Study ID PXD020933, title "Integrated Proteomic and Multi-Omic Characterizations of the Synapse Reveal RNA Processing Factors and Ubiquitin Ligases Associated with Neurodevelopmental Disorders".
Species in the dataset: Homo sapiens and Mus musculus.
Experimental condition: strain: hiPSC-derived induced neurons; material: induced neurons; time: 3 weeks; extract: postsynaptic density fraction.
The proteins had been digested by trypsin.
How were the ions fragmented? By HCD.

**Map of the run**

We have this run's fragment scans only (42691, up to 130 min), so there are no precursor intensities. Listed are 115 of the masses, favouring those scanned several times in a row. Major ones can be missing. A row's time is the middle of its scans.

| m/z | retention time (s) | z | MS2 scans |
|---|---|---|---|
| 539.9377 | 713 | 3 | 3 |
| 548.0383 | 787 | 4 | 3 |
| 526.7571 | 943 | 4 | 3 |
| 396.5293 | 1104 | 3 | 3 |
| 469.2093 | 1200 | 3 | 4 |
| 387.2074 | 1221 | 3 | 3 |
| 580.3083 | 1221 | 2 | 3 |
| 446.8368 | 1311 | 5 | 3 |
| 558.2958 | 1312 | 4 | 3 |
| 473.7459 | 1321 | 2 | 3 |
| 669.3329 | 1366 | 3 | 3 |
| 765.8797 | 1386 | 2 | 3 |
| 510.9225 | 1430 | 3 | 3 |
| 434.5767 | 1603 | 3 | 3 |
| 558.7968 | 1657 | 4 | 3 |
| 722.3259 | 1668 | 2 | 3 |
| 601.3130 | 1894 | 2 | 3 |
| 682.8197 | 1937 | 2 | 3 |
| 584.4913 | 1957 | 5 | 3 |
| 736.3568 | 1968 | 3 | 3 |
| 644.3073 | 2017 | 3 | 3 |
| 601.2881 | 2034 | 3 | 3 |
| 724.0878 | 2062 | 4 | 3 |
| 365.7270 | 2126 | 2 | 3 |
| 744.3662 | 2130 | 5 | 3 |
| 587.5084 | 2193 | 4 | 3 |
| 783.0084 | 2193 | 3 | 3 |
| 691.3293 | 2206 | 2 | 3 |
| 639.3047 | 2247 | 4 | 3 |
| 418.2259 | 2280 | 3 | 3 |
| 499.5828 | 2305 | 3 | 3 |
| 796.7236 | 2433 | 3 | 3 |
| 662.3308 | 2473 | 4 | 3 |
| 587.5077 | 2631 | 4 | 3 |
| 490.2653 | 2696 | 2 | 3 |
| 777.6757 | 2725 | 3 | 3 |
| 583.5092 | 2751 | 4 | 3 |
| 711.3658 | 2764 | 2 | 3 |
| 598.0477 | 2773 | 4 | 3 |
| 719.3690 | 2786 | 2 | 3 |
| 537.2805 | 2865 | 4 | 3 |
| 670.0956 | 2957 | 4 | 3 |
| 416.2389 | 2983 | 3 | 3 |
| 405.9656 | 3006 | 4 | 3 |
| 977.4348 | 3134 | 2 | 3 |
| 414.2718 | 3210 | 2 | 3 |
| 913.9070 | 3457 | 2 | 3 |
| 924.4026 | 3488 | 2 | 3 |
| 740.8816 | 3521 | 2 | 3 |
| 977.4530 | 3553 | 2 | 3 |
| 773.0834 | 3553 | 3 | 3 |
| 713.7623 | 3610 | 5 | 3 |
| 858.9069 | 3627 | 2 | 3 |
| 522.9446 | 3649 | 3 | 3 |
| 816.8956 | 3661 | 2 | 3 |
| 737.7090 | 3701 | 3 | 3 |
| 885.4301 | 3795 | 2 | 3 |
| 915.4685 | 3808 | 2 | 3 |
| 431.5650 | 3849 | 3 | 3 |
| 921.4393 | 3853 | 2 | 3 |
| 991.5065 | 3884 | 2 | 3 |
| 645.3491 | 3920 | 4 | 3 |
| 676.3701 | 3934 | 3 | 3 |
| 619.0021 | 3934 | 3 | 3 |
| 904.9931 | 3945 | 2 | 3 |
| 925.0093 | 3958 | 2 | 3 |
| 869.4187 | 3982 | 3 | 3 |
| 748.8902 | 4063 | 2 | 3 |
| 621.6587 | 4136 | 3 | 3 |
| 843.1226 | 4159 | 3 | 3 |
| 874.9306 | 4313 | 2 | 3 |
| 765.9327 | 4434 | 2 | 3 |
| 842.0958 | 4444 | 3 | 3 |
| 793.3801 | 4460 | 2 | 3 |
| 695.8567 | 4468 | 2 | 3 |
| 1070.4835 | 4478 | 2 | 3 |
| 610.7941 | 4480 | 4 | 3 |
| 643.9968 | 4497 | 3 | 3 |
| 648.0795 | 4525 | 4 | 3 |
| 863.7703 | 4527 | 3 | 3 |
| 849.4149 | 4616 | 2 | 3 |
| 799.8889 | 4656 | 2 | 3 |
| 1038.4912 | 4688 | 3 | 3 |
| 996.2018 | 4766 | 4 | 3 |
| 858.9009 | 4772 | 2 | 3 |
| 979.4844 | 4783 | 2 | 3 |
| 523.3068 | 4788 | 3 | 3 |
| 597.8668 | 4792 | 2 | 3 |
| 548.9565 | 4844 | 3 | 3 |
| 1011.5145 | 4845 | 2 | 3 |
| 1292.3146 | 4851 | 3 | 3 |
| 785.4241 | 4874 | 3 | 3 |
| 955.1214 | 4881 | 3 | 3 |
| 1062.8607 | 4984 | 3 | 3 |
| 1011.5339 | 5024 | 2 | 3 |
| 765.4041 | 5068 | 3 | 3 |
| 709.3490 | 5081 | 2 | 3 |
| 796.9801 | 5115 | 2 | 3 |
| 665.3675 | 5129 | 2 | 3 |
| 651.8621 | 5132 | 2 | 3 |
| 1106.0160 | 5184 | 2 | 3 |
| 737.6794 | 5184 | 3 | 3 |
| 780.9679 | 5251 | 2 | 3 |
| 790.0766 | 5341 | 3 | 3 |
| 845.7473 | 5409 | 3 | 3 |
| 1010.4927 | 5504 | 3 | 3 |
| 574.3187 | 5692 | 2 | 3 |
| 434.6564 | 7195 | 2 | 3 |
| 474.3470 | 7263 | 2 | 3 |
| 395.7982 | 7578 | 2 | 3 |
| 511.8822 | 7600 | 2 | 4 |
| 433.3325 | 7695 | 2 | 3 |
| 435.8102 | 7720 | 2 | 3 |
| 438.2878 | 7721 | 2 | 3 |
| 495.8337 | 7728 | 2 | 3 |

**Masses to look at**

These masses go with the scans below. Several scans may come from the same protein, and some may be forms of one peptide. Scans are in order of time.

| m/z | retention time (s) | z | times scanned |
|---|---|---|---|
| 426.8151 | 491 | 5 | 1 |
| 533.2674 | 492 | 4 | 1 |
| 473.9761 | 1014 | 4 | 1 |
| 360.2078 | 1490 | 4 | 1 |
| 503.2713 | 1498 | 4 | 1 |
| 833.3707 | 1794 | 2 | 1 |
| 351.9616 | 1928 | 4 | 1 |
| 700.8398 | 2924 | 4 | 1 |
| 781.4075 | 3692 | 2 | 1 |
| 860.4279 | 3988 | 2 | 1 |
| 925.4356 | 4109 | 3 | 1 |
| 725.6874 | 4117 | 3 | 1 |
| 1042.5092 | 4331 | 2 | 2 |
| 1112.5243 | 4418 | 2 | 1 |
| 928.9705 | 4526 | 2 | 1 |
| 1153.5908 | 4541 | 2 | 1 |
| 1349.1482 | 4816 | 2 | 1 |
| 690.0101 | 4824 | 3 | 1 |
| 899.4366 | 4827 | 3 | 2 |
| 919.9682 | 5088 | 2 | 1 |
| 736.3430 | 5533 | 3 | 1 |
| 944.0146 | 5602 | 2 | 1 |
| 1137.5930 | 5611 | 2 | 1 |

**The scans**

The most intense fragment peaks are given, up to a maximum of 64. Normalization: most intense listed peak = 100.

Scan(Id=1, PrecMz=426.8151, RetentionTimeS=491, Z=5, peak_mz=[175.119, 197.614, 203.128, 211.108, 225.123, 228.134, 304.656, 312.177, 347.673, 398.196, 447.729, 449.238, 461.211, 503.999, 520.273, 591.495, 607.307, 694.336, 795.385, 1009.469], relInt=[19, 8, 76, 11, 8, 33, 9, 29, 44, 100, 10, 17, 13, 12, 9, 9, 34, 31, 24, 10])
Top candidate: VQATEKHQDQAVTSSAHHR
Est. probability: 0.99
Source protein: Centrosomal protein of 170 kDa (CEP170, Q5SW79)
Ion assignments: y1 = 175.119; y2 = 312.177; y3 = 449.238; y3 2+ = 225.123; y4 = 520.273; y5 = 607.307; y6 = 694.336; y6 2+ = 347.673; y7 = 795.385; y7 2+ = 398.196; y8 2+ = 447.729; b2 = 228.134; b2-NH3 = 211.108

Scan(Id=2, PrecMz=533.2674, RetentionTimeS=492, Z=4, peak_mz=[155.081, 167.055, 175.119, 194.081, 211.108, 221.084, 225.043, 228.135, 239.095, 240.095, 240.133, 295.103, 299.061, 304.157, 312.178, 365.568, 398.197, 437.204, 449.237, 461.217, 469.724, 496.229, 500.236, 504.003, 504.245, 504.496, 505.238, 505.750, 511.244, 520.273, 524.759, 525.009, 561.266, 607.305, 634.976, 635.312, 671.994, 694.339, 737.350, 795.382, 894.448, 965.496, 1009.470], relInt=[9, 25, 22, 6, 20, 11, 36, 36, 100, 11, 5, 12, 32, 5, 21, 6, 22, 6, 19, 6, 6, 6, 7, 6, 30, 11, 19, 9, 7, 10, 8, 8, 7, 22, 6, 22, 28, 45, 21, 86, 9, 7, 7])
The same neutral mass as scan 1, in a different charge state and at about the same time. The peaks in common include that scan's y1, y2, y3, y4, y5, y6, y7 and y7 2+.
Top candidate: VQATEKHQDQAVTSSAHHR
Est. probability: 0.99
Source protein: Centrosomal protein of 170 kDa (CEP170, Q5SW79)
Ion assignments: y1 = 175.119; y2 = 312.178; y3 = 449.237; y4 = 520.273; y5 = 607.305; y5 2+ = 304.157; y6 = 694.339; y7 = 795.382; y7 2+ = 398.197; y8 = 894.448; y9 = 965.496; y13 2+ = 737.350; y17 3+ = 634.976; b2 = 228.135; b2-NH3 = 211.108

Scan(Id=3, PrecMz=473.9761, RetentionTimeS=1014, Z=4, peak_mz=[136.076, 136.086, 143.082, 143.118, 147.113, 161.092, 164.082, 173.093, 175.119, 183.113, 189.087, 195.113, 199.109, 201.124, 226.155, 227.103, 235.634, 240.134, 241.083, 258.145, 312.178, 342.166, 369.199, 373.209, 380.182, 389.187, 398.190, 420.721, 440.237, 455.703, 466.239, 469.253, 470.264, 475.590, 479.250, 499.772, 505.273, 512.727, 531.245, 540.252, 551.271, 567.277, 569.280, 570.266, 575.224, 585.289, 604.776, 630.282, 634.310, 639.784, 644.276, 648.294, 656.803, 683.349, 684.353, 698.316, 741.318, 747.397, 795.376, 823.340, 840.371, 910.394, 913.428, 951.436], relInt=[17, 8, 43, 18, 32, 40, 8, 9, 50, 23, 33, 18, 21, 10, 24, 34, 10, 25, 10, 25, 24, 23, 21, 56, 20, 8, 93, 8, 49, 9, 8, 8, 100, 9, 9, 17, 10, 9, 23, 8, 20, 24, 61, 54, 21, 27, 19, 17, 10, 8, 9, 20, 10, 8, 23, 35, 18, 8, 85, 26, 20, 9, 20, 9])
Top candidate: C[+57.0215]REETFKQESQPPEK
Est. probability: 0.99
Source protein: Centrosomal protein of 170 kDa (CEP170, Q5SW79)
Ion assignments: y1 = 147.113; y3 = 373.209; y4 = 470.264; y4 2+ = 235.634; b4 = 575.224; b6 = 823.340; b7 = 951.436; b8 2+ = 540.252; b9 2+ = 604.776; b10 2+ = 648.294; y2-H2O = 258.145; b8-H2O 2+ = 531.245; b10-NH3 2+ = 639.784

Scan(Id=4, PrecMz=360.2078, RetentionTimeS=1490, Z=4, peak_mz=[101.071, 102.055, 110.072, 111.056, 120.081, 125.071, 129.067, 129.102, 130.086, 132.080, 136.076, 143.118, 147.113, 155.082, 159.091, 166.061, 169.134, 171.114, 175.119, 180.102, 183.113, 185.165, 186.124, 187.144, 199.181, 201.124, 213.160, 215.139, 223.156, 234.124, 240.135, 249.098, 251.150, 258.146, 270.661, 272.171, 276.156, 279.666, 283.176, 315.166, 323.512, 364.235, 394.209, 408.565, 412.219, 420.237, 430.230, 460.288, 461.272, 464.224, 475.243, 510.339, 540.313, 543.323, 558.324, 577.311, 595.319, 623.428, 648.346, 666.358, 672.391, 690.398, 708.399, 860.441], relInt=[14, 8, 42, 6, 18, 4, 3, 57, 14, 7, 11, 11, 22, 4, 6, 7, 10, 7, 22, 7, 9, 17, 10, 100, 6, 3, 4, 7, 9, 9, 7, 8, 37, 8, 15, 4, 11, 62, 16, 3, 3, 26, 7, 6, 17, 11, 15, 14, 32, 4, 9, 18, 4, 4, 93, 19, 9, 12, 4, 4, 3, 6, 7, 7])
Top candidate: TLLHLGSSAPGKEK
Est. probability: 0.90
Source protein: Centrosomal protein of 170 kDa (CEP170, Q5SW79)
Ion assignments: y1 = 147.113; y2 = 276.156; y4 = 461.272; y5 = 558.324; y5 2+ = 279.666; y9 = 860.441; y12 3+ = 408.565; b2 = 215.139; y1-H2O = 129.102; y1-NH3 = 130.086; y2-H2O = 258.146; y5-H2O = 540.313; y5-H2O 2+ = 270.661; a2 = 187.144; internal-LG-CO = 143.118; internal-PG = 155.082; internal-LG = 171.114; internal-GK = 186.124; internal-LH-CO = 223.156; internal-LH = 251.150; internal-PGK = 283.176; internal-GKE = 315.166; internal-LLH = 364.235; internal-PGKE = 412.219; imm(E) = 102.055; imm(H) = 110.072

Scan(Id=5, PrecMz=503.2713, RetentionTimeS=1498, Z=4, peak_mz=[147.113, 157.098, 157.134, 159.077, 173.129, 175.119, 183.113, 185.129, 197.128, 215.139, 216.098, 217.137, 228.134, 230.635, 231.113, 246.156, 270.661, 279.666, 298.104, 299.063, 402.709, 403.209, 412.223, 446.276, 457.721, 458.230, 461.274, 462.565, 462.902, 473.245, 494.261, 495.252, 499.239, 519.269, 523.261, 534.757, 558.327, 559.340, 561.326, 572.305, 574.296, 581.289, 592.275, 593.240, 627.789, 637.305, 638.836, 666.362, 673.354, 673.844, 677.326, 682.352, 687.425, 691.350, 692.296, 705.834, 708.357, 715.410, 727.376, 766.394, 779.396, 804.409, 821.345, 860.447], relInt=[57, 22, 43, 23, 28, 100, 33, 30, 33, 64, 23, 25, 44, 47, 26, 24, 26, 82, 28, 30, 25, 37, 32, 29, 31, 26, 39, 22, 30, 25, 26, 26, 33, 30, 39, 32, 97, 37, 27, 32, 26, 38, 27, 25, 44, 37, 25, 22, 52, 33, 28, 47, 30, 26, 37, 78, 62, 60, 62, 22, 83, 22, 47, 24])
Compared with scan 4, the neutral mass is about 572.25 Da heavier. Shared peaks include that scan's y1, y4, y5, y5 2+ and y9.
Top candidate: TGGDNKTLLHLGSSAPGKEK
Est. probability: 0.90
Source protein: Centrosomal protein of 170 kDa (CEP170, Q5SW79)
Ion assignments: y1 = 147.113; y4 = 461.274; y5 = 558.327; y5 2+ = 279.666; y9 = 860.447; b2 = 159.077; b3 = 216.098; b10 2+ = 519.269; b14 2+ = 691.350; y5-H2O 2+ = 270.661; b13-H2O 2+ = 638.836; b14-H2O 2+ = 682.352; b16-H2O 2+ = 766.394

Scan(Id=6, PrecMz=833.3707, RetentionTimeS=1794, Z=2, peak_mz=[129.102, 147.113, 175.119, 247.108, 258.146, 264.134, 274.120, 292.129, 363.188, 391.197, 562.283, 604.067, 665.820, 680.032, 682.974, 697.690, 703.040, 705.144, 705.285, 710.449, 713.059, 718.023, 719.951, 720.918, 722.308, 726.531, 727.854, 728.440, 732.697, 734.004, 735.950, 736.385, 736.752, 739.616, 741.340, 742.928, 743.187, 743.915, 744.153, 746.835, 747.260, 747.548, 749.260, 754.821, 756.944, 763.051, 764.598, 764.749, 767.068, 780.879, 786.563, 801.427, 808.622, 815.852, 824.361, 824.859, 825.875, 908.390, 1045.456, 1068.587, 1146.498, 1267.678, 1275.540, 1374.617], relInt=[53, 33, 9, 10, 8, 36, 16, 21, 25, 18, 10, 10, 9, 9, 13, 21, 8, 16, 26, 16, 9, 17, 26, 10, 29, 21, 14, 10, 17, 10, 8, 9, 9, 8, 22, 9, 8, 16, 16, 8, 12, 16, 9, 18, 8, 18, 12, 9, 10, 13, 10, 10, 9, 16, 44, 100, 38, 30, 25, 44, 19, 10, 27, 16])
Top candidate: QYVETHWC[+57.0215]AQSEK
Est. probability: 0.99
Source protein: Importin-9 (IPO9, Q96P70)
Ion assignments: y1 = 147.113; y3 = 363.188; y5 = 562.283; y6 = 722.308; y7 = 908.390; y8 = 1045.456; y9 = 1146.498; y10 = 1275.540; y11 = 1374.617; b2 = 292.129; b3 = 391.197; y1-H2O = 129.102; y2-H2O = 258.146; y6-NH3 = 705.285; b2-H2O = 274.120; a2 = 264.134; precursor-H2O 2+ = 824.361; precursor-NH3 2+ = 824.859

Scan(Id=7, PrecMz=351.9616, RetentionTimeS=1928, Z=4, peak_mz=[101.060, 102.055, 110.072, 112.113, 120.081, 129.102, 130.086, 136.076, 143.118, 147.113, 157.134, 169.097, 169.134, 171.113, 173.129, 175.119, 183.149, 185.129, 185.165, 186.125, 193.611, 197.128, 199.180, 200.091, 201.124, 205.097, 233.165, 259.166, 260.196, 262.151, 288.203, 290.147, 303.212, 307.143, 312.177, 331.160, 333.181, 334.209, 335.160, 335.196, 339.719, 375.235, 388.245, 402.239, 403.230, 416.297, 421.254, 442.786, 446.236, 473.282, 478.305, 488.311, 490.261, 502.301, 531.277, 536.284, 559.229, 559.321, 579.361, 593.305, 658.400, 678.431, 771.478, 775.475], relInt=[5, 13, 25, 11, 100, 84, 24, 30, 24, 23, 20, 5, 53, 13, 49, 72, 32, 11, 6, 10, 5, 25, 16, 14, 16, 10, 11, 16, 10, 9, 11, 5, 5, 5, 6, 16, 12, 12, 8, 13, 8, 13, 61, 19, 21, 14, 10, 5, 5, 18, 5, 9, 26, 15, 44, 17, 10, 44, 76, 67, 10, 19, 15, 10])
Top candidate: SIKSDVPVYLKR
Est. probability: 0.99
Source protein: Centrosomal protein of 170 kDa (CEP170, Q5SW79)
Ion assignments: y1 = 175.119; y2 = 303.212; y3 = 416.297; y4 = 579.361; y5 = 678.431; y5 2+ = 339.719; y6 = 775.475; y6 2+ = 388.245; y6 3+ = 259.166; y10 3+ = 402.239; b2 = 201.124; b5 = 531.277; a2 = 173.129; internal-KSD = 331.160; imm(Y) = 136.076

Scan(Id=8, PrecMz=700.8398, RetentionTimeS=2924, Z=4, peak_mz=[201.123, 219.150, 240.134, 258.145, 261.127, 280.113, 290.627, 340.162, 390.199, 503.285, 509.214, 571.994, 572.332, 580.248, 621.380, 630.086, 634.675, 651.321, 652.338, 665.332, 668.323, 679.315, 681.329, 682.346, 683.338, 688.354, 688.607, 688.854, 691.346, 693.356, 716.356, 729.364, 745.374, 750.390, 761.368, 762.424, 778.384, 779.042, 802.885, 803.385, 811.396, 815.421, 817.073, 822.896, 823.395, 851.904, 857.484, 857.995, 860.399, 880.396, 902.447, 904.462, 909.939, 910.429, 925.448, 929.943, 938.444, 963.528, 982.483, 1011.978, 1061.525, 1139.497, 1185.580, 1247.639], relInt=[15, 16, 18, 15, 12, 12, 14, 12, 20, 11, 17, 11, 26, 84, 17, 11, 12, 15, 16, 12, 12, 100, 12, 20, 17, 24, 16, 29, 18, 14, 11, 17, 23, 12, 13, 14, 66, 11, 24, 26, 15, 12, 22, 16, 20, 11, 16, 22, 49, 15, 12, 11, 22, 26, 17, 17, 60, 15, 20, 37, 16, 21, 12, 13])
Top candidate: HQDQAVVFGVDDNQDYNRPVINEK
Est. probability: 0.99
Source protein: a variant or close relative of Centrosomal protein of 170 kDa (CEP170, Q5SW79)
Ion assignments: y3 = 390.199; y4 = 503.285; y10 = 1247.639; y11 2+ = 688.354; y12 2+ = 745.374; y13 2+ = 802.885; y14 2+ = 860.399; y15 2+ = 909.939; y16 2+ = 938.444; y17 2+ = 1011.978; y18 2+ = 1061.525; b4 = 509.214; b5 = 580.248; b5 2+ = 290.627; b6 = 679.315; b6 2+ = 340.162; b7 = 778.384; b8 = 925.448; b9 = 982.483; y2-H2O = 258.145; y16-NH3 2+ = 929.943; b7-NH3 = 761.368; a6 = 651.321; a7 = 750.390; y11 2+ iso1 = 688.854; y13 2+ iso1 = 803.385

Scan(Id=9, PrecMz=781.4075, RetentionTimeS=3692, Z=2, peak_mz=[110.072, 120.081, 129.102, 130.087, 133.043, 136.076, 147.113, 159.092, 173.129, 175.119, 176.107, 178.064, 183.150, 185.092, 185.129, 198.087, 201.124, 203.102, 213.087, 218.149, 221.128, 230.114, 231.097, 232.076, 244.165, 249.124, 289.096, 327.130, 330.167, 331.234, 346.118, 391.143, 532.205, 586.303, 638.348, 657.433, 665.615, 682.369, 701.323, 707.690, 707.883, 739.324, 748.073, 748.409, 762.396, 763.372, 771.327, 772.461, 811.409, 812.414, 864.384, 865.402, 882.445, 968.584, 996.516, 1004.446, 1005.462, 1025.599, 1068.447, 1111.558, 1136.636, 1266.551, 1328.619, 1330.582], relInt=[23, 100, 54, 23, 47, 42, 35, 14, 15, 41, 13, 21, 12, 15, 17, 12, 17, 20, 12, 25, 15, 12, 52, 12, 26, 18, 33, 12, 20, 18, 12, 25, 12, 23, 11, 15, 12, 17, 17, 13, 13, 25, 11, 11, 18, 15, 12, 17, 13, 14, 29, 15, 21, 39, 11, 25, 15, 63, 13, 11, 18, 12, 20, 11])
Top candidate: FTC[+57.0215]QGPVDVNILAK
Est. probability: 0.99
Source protein: Slit homolog 2 protein (SLIT2, O94813)
Ion assignments: y1 = 147.113; y2 = 218.149; y3 = 331.234; y6 = 657.433; y7 = 772.461; y9 = 968.584; y10 = 1025.599; y13 2+ = 707.883; b2 = 249.124; b9 = 1004.446; y1-H2O = 129.102; y1-NH3 = 130.087; y2-NH3 = 201.124; y11-NH3 = 1136.636; b3-H2O = 391.143; a2 = 221.128; internal-C[+57.0215]QG = 346.118; internal-PVDVNI = 638.348; imm(F) = 120.081; imm(C(cam)) = 133.043
Probably mixed in: AC[+57.0215]GC[+57.0215]DLAEGGFFVR (2+), giving y1 = 175.119; b2 = 232.076; b3 = 289.096; y6 = 682.369; y7 = 811.409; y8 = 882.445

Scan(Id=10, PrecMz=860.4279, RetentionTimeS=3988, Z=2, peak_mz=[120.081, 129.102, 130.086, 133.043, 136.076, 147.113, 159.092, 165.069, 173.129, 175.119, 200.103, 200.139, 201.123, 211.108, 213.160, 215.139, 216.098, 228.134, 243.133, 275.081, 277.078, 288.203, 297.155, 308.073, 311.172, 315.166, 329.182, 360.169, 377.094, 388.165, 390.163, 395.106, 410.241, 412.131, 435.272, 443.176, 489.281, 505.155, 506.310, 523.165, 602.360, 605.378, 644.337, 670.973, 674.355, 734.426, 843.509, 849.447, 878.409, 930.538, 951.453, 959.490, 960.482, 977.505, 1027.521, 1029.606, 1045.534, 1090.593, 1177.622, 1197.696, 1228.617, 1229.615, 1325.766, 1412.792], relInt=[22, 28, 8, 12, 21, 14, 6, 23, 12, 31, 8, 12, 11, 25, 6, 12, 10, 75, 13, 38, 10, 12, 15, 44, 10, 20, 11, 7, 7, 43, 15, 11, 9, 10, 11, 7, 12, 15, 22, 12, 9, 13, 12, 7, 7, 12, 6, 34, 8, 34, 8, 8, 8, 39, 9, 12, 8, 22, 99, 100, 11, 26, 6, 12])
Top candidate: M[+15.9949]C[+57.0215]SQPAVSQLLSNIR
Est. probability: 0.99
Source protein: Ubiquitin conjugation factor E4 B (UBE4B, O95155)
Ion assignments: y1 = 175.119; y2 = 288.203; y4 = 489.281; y5 = 602.360; y7 = 843.509; y8 = 930.538; y9 = 1029.606; y11 = 1197.696; y12 = 1325.766; y13 = 1412.792; b2 = 308.073; b3 = 395.106; b4 = 523.165; y9-H2O 2+ = 506.310; b3-H2O = 377.094; b4-H2O = 505.155; internal-QPA = 297.155; internal-SQL-H2O = 311.172; internal-VSQ = 315.166; internal-SQL = 329.182; imm(C(cam)) = 133.043

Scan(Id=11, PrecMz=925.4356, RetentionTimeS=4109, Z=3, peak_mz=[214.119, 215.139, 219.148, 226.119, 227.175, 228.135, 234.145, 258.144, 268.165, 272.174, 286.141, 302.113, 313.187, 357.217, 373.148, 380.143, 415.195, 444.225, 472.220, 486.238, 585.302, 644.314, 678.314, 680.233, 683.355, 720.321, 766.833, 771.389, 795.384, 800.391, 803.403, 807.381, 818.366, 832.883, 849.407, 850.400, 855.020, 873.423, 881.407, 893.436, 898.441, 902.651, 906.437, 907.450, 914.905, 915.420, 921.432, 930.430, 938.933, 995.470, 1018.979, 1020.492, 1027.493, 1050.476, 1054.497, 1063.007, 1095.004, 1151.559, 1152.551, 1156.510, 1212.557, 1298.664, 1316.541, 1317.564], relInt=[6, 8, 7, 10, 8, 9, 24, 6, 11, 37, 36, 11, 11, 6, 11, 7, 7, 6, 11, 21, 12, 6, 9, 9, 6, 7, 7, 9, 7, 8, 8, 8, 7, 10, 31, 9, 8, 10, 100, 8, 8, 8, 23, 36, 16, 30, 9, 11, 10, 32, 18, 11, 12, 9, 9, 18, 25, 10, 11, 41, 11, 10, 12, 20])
Top candidate: VADWLAQNNPPQM[+15.9949]LWERTEEDSK via the M+1 peak
Est. probability: 0.90
Source protein: Centrosomal protein of 170 kDa (CEP170, Q5SW79)
Ion assignments: y2 = 234.145; y11 2+ = 720.321; y13 2+ = 832.883; y14 2+ = 881.407; y16 2+ = 995.470; y18 2+ = 1095.004; y19 2+ = 1151.559; b3 = 286.141; b4 = 472.220; b5 = 585.302; b8 = 898.441; y14-CH4SO 2+ = 849.407; y17-H2O 2+ = 1050.476; y18-CH4SO 2+ = 1063.007; a3 = 258.144; a4 = 444.225; internal-LAQ = 313.187; internal-ADW = 373.148; internal-DWL = 415.195; internal-ADWL = 486.238

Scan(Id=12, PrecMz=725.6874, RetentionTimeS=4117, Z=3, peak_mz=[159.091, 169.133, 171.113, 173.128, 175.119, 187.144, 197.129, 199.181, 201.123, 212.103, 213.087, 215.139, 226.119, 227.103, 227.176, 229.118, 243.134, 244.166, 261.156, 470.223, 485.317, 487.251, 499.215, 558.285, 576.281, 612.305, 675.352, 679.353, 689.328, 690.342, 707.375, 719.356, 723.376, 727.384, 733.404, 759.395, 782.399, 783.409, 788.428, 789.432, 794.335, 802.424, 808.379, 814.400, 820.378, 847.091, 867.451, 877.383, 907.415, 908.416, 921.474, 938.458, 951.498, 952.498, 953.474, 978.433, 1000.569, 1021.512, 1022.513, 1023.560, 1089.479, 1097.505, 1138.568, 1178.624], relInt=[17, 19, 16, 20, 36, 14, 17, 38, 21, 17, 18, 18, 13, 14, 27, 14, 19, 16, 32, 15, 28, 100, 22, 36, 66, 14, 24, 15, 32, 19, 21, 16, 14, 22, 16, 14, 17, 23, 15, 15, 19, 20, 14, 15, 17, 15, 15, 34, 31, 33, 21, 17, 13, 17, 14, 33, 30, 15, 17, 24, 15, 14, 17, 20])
Top candidate: SSPGTQDLLGIQTGMMAPENK
Est. probability: 0.90
Source protein: Centrosomal protein of 170 kDa (CEP170, Q5SW79)
Ion assignments: y2 = 261.156; y4 = 487.251; y5 = 558.285; y6 = 689.328; y7 = 820.378; y8 = 877.383; y9 = 978.433; y4-NH3 = 470.223; y10-NH3 = 1089.479; b10-H2O = 938.458; internal-PGTQD = 499.215

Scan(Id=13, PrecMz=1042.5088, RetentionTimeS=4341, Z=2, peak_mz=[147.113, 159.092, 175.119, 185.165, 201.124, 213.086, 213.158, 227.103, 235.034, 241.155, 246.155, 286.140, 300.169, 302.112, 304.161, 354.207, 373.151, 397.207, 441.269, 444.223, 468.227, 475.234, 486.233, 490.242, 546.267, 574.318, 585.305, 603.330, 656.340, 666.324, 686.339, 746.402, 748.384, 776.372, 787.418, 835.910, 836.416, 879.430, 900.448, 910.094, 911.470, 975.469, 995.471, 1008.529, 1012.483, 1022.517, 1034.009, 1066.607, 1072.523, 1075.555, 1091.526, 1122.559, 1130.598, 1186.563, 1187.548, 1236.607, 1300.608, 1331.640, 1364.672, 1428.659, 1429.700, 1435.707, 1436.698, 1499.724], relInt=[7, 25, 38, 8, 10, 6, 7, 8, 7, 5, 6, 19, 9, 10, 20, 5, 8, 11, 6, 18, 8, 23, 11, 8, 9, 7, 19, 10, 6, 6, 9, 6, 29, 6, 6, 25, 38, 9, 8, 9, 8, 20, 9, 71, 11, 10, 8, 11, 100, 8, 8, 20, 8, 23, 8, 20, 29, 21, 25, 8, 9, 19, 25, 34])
Top candidate: VADWLAQNNPPQM[+15.9949]LWER
Est. probability: 0.99
Source protein: Centrosomal protein of 170 kDa (CEP170, Q5SW79)
Ion assignments: y1 = 175.119; y2 = 304.161; y3 = 490.242; y4 = 603.330; y7 = 975.469; y8 = 1072.523; y9 = 1186.563; y10 = 1300.608; y11 = 1428.659; y12 = 1499.724; b3 = 286.140; b5 = 585.305; b6 = 656.340; b9 = 1012.483; y7-CH4SO = 911.470; y8-CH4SO = 1008.529; y10-CH4SO = 1236.607; y11-CH4SO = 1364.672; y12-CH4SO = 1435.707; b9-NH3 = 995.471; b10-H2O = 1091.526; internal-ADW = 373.151; internal-ADWL = 486.233; imm(W) = 159.092; y12-CH4SO iso1 = 1436.698

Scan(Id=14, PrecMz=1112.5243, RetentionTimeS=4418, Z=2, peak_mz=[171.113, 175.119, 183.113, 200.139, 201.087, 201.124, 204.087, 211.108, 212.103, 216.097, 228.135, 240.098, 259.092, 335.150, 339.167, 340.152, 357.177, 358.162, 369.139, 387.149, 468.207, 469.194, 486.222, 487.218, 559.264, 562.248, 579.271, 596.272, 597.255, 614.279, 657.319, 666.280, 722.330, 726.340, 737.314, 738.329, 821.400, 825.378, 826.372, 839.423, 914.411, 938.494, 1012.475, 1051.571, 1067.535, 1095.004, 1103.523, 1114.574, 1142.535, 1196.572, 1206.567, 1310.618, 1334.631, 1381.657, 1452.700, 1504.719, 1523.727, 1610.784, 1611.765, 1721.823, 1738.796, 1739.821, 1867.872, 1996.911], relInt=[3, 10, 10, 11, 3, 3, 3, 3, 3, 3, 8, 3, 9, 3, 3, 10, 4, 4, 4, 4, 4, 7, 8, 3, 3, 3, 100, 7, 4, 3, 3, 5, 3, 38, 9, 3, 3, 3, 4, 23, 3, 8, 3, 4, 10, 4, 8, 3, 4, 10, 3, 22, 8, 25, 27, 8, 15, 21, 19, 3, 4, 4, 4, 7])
Top candidate: QVEEQSAAANEEVLFPFC[+57.0215]R
Est. probability: 0.99
Source protein: Centrosomal protein of 170 kDa (CEP170, Q5SW79)
Ion assignments: y1 = 175.119; y2 = 335.150; y4 = 579.271; y5 = 726.340; y6 = 839.423; y7 = 938.494; y8 = 1067.535; y9 = 1196.572; y10 = 1310.618; y11 = 1381.657; y12 = 1452.700; y13 = 1523.727; y16 = 1867.872; y17 = 1996.911; b2 = 228.135; b3 = 357.177; b4 = 486.222; b5 = 614.279; y4-NH3 = 562.248; b2-NH3 = 211.108; b3-H2O = 339.167; b3-NH3 = 340.152; b4-H2O = 468.207; b4-NH3 = 469.194; b5-H2O = 596.272; b5-NH3 = 597.255; b8-H2O = 825.378; a2 = 200.139; precursor-H2O 2+ = 1103.523; internal-QS = 216.097; internal-EE = 259.092; internal-VEE = 358.162; internal-EEQ-H2O = 369.139; internal-EEQ = 387.149

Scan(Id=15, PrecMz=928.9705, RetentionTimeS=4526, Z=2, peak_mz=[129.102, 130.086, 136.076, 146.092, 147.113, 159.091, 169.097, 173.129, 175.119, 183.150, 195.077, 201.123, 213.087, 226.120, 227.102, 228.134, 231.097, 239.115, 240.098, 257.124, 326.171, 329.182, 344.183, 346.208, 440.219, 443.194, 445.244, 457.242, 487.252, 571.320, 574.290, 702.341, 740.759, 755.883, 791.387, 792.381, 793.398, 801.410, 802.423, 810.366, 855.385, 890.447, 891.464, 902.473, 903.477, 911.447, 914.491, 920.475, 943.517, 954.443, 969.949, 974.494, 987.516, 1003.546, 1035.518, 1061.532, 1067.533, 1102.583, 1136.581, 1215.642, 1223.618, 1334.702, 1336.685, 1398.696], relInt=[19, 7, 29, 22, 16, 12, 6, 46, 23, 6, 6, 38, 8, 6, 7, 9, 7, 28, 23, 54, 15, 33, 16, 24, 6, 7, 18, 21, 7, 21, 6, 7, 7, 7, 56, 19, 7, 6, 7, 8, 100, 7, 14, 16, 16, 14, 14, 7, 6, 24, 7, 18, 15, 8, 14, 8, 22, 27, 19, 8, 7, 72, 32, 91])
Top candidate: SLQQPSFLVPYM[+15.9949]LC[+57.0215]R via the M+2 peak
Est. probability: 0.99
Source protein: Ubiquitin conjugation factor E4 B (UBE4B, O95155)
Ion assignments: y1 = 175.119; y6 = 855.385; y8 = 1067.533; y11 = 1398.696; b2 = 201.123; b3 = 329.182; b4 = 457.242; y6-CH4SO = 791.387; y8-CH4SO = 1003.546; b4-NH3 = 440.219; a2 = 173.129; internal-PSFL = 445.244; imm(Y) = 136.076

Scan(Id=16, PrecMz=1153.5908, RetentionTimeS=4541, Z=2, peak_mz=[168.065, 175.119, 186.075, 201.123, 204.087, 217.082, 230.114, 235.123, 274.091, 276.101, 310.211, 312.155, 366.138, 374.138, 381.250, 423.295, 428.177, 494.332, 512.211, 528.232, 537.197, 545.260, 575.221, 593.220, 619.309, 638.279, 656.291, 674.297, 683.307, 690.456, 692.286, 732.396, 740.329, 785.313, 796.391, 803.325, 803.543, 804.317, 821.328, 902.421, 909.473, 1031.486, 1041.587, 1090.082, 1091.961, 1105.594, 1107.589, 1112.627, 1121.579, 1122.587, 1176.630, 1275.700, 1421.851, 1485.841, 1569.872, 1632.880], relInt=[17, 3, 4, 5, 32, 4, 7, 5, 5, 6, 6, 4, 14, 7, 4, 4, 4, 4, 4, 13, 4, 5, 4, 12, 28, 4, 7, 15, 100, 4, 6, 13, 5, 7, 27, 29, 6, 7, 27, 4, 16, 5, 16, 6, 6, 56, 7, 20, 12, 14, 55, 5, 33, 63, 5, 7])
Top candidate: EVTDTQM[+15.9949]PLVAPVILPEM[+15.9949]YK
Est. probability: 0.90
Source protein: Importin-9 (IPO9, Q96P70)
Ion assignments: y5 = 683.307; y6 = 796.391; y7 = 909.473; y9 = 1105.594; y10 = 1176.630; y11 = 1275.700; y13 = 1485.841; y14 = 1632.880; b6 = 674.297; b7 = 821.328; y5-CH4SO = 619.309; y6-CH4SO = 732.396; y10-CH4SO = 1112.627; b3-H2O = 312.155; b5-H2O = 528.232; b6-H2O = 656.291; b7-H2O = 803.325; a2 = 201.123; precursor-CH4SO 2+ = 1121.579; internal-TD = 217.082; internal-TQ = 230.114; internal-QM[+15.9949] = 276.101; internal-PLV = 310.211; internal-PEM[+15.9949] = 374.138; internal-PLVA = 381.250; internal-PVIL = 423.295; internal-PEM[+15.9949]Y = 537.197

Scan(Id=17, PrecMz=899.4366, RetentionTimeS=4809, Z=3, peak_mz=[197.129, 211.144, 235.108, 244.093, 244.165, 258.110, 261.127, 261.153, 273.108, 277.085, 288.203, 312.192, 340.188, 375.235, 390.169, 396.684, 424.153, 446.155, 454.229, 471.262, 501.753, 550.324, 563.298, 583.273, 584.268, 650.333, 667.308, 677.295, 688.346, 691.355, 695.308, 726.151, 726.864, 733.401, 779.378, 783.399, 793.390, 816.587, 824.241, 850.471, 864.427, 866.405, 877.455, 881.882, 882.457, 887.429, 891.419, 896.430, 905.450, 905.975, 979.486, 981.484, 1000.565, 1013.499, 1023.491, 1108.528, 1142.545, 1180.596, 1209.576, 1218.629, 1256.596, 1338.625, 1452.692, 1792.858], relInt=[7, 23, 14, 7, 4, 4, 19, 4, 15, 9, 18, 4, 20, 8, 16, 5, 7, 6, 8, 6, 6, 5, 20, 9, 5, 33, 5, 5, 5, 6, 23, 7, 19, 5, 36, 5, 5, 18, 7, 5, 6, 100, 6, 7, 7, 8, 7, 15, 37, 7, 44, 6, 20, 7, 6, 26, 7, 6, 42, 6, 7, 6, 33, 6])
Top candidate: IM[+15.9949]EFSAPLPLENETEISESGMTVR
Est. probability: 0.99
Source protein: Centrosomal protein of 170 kDa (CEP170, Q5SW79)
Ion assignments: y3 = 375.235; y5 = 563.298; y6 = 650.333; y7 = 779.378; y8 = 866.405; y9 = 979.486; y10 = 1108.528; y11 = 1209.576; y12 = 1338.625; y13 = 1452.692; y16 2+ = 896.430; b2 = 261.127; b3 = 390.169; b6 = 695.308; b8 = 905.450; b2-CH4SO = 197.129; b6-H2O = 677.295; b8-H2O = 887.429; a6 = 667.308; a8 = 877.455; internal-PL = 211.144; internal-FS = 235.108; internal-EN = 244.093; internal-M[+15.9949]E = 277.085; internal-PLE = 340.188; internal-M[+15.9949]EF = 424.153; internal-PLEN = 454.229; internal-PLPLE = 550.324; internal-PLENE = 583.273

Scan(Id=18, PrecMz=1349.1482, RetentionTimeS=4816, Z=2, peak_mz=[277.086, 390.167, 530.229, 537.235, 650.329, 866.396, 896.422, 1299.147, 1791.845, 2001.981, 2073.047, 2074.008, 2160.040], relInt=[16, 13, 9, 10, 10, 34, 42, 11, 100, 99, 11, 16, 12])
Top candidate: IM[+15.9949]EFSAPLPLENETEISESGMTVR via the M+1 peak
Est. probability: 0.90
Source protein: Centrosomal protein of 170 kDa (CEP170, Q5SW79)
Ion assignments: y6 = 650.329; y8 = 866.396; y16 = 1791.845; y16 2+ = 896.422; y18 = 2001.981; y20 = 2160.040; b3 = 390.167; b4 = 537.235; internal-M[+15.9949]E = 277.086

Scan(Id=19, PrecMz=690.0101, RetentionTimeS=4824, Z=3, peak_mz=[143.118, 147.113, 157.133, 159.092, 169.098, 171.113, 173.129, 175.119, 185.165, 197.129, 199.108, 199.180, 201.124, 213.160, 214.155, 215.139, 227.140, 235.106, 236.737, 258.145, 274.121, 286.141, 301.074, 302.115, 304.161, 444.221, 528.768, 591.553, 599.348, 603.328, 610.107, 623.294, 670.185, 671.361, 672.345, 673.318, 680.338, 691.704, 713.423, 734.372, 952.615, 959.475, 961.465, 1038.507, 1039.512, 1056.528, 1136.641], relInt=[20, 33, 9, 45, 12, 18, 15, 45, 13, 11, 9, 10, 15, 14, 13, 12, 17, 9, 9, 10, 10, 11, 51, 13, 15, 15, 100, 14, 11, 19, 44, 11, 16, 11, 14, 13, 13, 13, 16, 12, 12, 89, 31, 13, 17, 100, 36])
Relative to scan 13, the neutral mass is about 15.99 Da lighter. The peaks in common include that scan's b3, y1, y2 and y4. Moved by the same mass: scan 13's y7 to 959.475, y8 to 1056.528.
Top candidate: VADWLAQNNPPQMLWER
Est. probability: 0.99
Source protein: Centrosomal protein of 170 kDa (CEP170, Q5SW79)
Ion assignments: y1 = 175.119; y2 = 304.161; y4 = 603.328; y5 = 734.372; y7 = 959.475; y8 = 1056.528; y8 2+ = 528.768; b2 = 171.113; b3 = 286.141; y8-H2O = 1038.507; y8-NH3 = 1039.512; a2 = 143.118; a3 = 258.145; internal-DW-CO = 274.121; internal-DW = 302.115; imm(W) = 159.092

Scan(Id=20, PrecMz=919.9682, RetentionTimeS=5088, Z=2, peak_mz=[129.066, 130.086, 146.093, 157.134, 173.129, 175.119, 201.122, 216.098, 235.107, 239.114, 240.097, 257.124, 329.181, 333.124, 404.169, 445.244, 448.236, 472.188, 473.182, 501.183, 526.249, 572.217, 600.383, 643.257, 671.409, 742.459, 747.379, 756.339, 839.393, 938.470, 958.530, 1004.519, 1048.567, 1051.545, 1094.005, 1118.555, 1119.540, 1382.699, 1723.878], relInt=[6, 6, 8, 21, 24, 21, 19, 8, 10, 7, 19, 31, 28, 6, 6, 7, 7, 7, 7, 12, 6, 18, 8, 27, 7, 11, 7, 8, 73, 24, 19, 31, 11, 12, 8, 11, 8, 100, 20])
Top candidate: SLQQPSFLVPYMLC[+57.0215]R
Est. probability: 0.99
Source protein: Ubiquitin conjugation factor E4 B (UBE4B, O95155)
Ion assignments: y1 = 175.119; y3 = 448.236; y6 = 839.393; y7 = 938.470; y8 = 1051.545; y11 = 1382.699; b2 = 201.122; b3 = 329.181; a2 = 173.129; internal-SF = 235.107; internal-QQ = 257.124; internal-PSFL = 445.244

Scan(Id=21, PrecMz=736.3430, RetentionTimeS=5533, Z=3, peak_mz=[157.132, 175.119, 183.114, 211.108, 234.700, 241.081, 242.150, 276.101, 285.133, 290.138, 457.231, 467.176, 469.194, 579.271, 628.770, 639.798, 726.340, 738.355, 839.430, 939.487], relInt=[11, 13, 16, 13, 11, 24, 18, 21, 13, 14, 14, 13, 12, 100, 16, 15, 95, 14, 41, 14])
Relative to scan 14, the neutral mass is about 17.03 Da lighter. Shared peaks include that scan's y1, y4, y5 and y6. Moved by the same mass: that scan's b2 to 211.108, b4 to 469.194.
Top candidate: [-17.0265]-QVEEQSAAANEEVLFPFC[+57.0215]R
Est. probability: 0.90
Source protein: Centrosomal protein of 170 kDa (CEP170, Q5SW79)
Ion assignments: y1 = 175.119; y4 = 579.271; y4 2+ = 290.138; y5 = 726.340; y6 = 839.430; b2 = 211.108; b4 = 469.194; a2 = 183.114

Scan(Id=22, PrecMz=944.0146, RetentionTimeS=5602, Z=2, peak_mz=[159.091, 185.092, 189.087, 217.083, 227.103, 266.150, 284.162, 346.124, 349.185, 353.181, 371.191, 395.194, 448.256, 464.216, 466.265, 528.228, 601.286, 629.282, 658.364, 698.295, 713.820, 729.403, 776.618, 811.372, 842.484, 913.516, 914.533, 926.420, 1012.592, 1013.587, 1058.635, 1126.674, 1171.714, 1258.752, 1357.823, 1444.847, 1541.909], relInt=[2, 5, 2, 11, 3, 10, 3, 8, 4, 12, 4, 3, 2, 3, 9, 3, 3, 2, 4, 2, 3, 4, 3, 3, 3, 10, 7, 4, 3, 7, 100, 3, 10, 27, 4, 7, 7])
Top candidate: SEEPSVSIPFLQTALLR
Est. probability: 0.45
Lower-ranked matches: SEEPSVSLPFLQTALLR, 0.45
Source protein: Centrosomal protein of 170 kDa (CEP170, Q5SW79)
Ion assignments (best match): y9 = 1058.635; y10 = 1171.714; y11 = 1258.752; y12 = 1357.823; y13 = 1444.847; y14 = 1541.909; b2 = 217.083; b3 = 346.124; b6 = 629.282; b7-H2O = 698.295; b8-H2O = 811.372; a2 = 189.087; a6 = 601.286; internal-PS = 185.092; internal-EP = 227.103; internal-PSV-H2O = 266.150; internal-PSV = 284.162; internal-PSVS = 371.191

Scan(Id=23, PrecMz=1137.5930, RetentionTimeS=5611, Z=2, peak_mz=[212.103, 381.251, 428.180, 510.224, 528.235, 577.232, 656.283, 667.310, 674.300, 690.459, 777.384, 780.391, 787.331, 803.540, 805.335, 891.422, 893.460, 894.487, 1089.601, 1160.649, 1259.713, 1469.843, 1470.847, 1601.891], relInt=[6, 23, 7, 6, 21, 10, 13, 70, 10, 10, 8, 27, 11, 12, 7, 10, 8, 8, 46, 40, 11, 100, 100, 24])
Top candidate: EVTDTQMPLVAPVILPEMYK
Est. probability: 0.90
Source protein: Importin-9 (IPO9, Q96P70)
Ion assignments: y5 = 667.310; y6 = 780.391; y9 = 1089.601; y10 = 1160.649; y11 = 1259.713; y13 = 1469.843; b6 = 674.300; b7 = 805.335; b5-H2O = 528.235; b6-H2O = 656.283; b7-H2O = 787.331; internal-PLVA = 381.251; y13 iso1 = 1470.847

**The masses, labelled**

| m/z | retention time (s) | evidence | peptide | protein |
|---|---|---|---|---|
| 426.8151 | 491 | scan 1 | VQATEKHQDQAVTSSAHHR | CEP170 |
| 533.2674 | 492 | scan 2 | VQATEKHQDQAVTSSAHHR | CEP170 |
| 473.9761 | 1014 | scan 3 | C[+57.0215]REETFKQESQPPEK | CEP170 |
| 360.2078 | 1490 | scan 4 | TLLHLGSSAPGKEK | CEP170 |
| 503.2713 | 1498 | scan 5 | TGGDNKTLLHLGSSAPGKEK | CEP170 |
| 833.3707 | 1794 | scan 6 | QYVETHWC[+57.0215]AQSEK | IPO9 |
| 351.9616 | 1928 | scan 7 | SIKSDVPVYLKR | CEP170 |
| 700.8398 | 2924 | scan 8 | HQDQAVVFGVDDNQDYNRPVINEK | a variant or close relative of CEP170 |
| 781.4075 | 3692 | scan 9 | FTC[+57.0215]QGPVDVNILAK | SLIT2 |
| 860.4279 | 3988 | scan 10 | M[+15.9949]C[+57.0215]SQPAVSQLLSNIR | UBE4B |
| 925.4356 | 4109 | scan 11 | VADWLAQNNPPQM[+15.9949]LWERTEEDSK via the M+1 peak | CEP170 |
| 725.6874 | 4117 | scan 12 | SSPGTQDLLGIQTGMMAPENK | CEP170 |
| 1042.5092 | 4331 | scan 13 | VADWLAQNNPPQM[+15.9949]LWER | CEP170 |
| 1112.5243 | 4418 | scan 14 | QVEEQSAAANEEVLFPFC[+57.0215]R | CEP170 |
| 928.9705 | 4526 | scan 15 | SLQQPSFLVPYM[+15.9949]LC[+57.0215]R via the M+2 peak | UBE4B |
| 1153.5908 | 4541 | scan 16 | EVTDTQM[+15.9949]PLVAPVILPEM[+15.9949]YK | IPO9 |
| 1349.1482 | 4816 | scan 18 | IM[+15.9949]EFSAPLPLENETEISESGMTVR via the M+1 peak | CEP170 |
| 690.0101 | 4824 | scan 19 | VADWLAQNNPPQMLWER | CEP170 |
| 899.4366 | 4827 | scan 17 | IM[+15.9949]EFSAPLPLENETEISESGMTVR | CEP170 |
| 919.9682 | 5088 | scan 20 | SLQQPSFLVPYMLC[+57.0215]R | UBE4B |
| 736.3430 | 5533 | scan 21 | [-17.0265]-QVEEQSAAANEEVLFPFC[+57.0215]R | CEP170 |
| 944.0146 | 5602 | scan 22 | SEEPSVSIPFLQTALLR (I or L uncertain) | CEP170 |
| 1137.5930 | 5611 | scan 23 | EVTDTQMPLVAPVILPEMYK | IPO9 |

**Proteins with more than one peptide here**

- Scans 1, 2, 3, 4, 5, 7, 8, 11, 12, 13, 14, 17, 18, 19, 21 and 22: 12 peptides of Centrosomal protein of 170 kDa (CEP170, Q5SW79) or of its close relatives.
- Scans 6, 16 and 23: 2 peptides of Importin-9 (IPO9, Q96P70). These scans cover residues 83-95 and 176-195 of its 1041 residues.
- Scans 10, 15 and 20: 2 peptides of Ubiquitin conjugation factor E4 B (UBE4B, O95155). These scans cover residues 447-461 and 481-495 of its 1302 residues.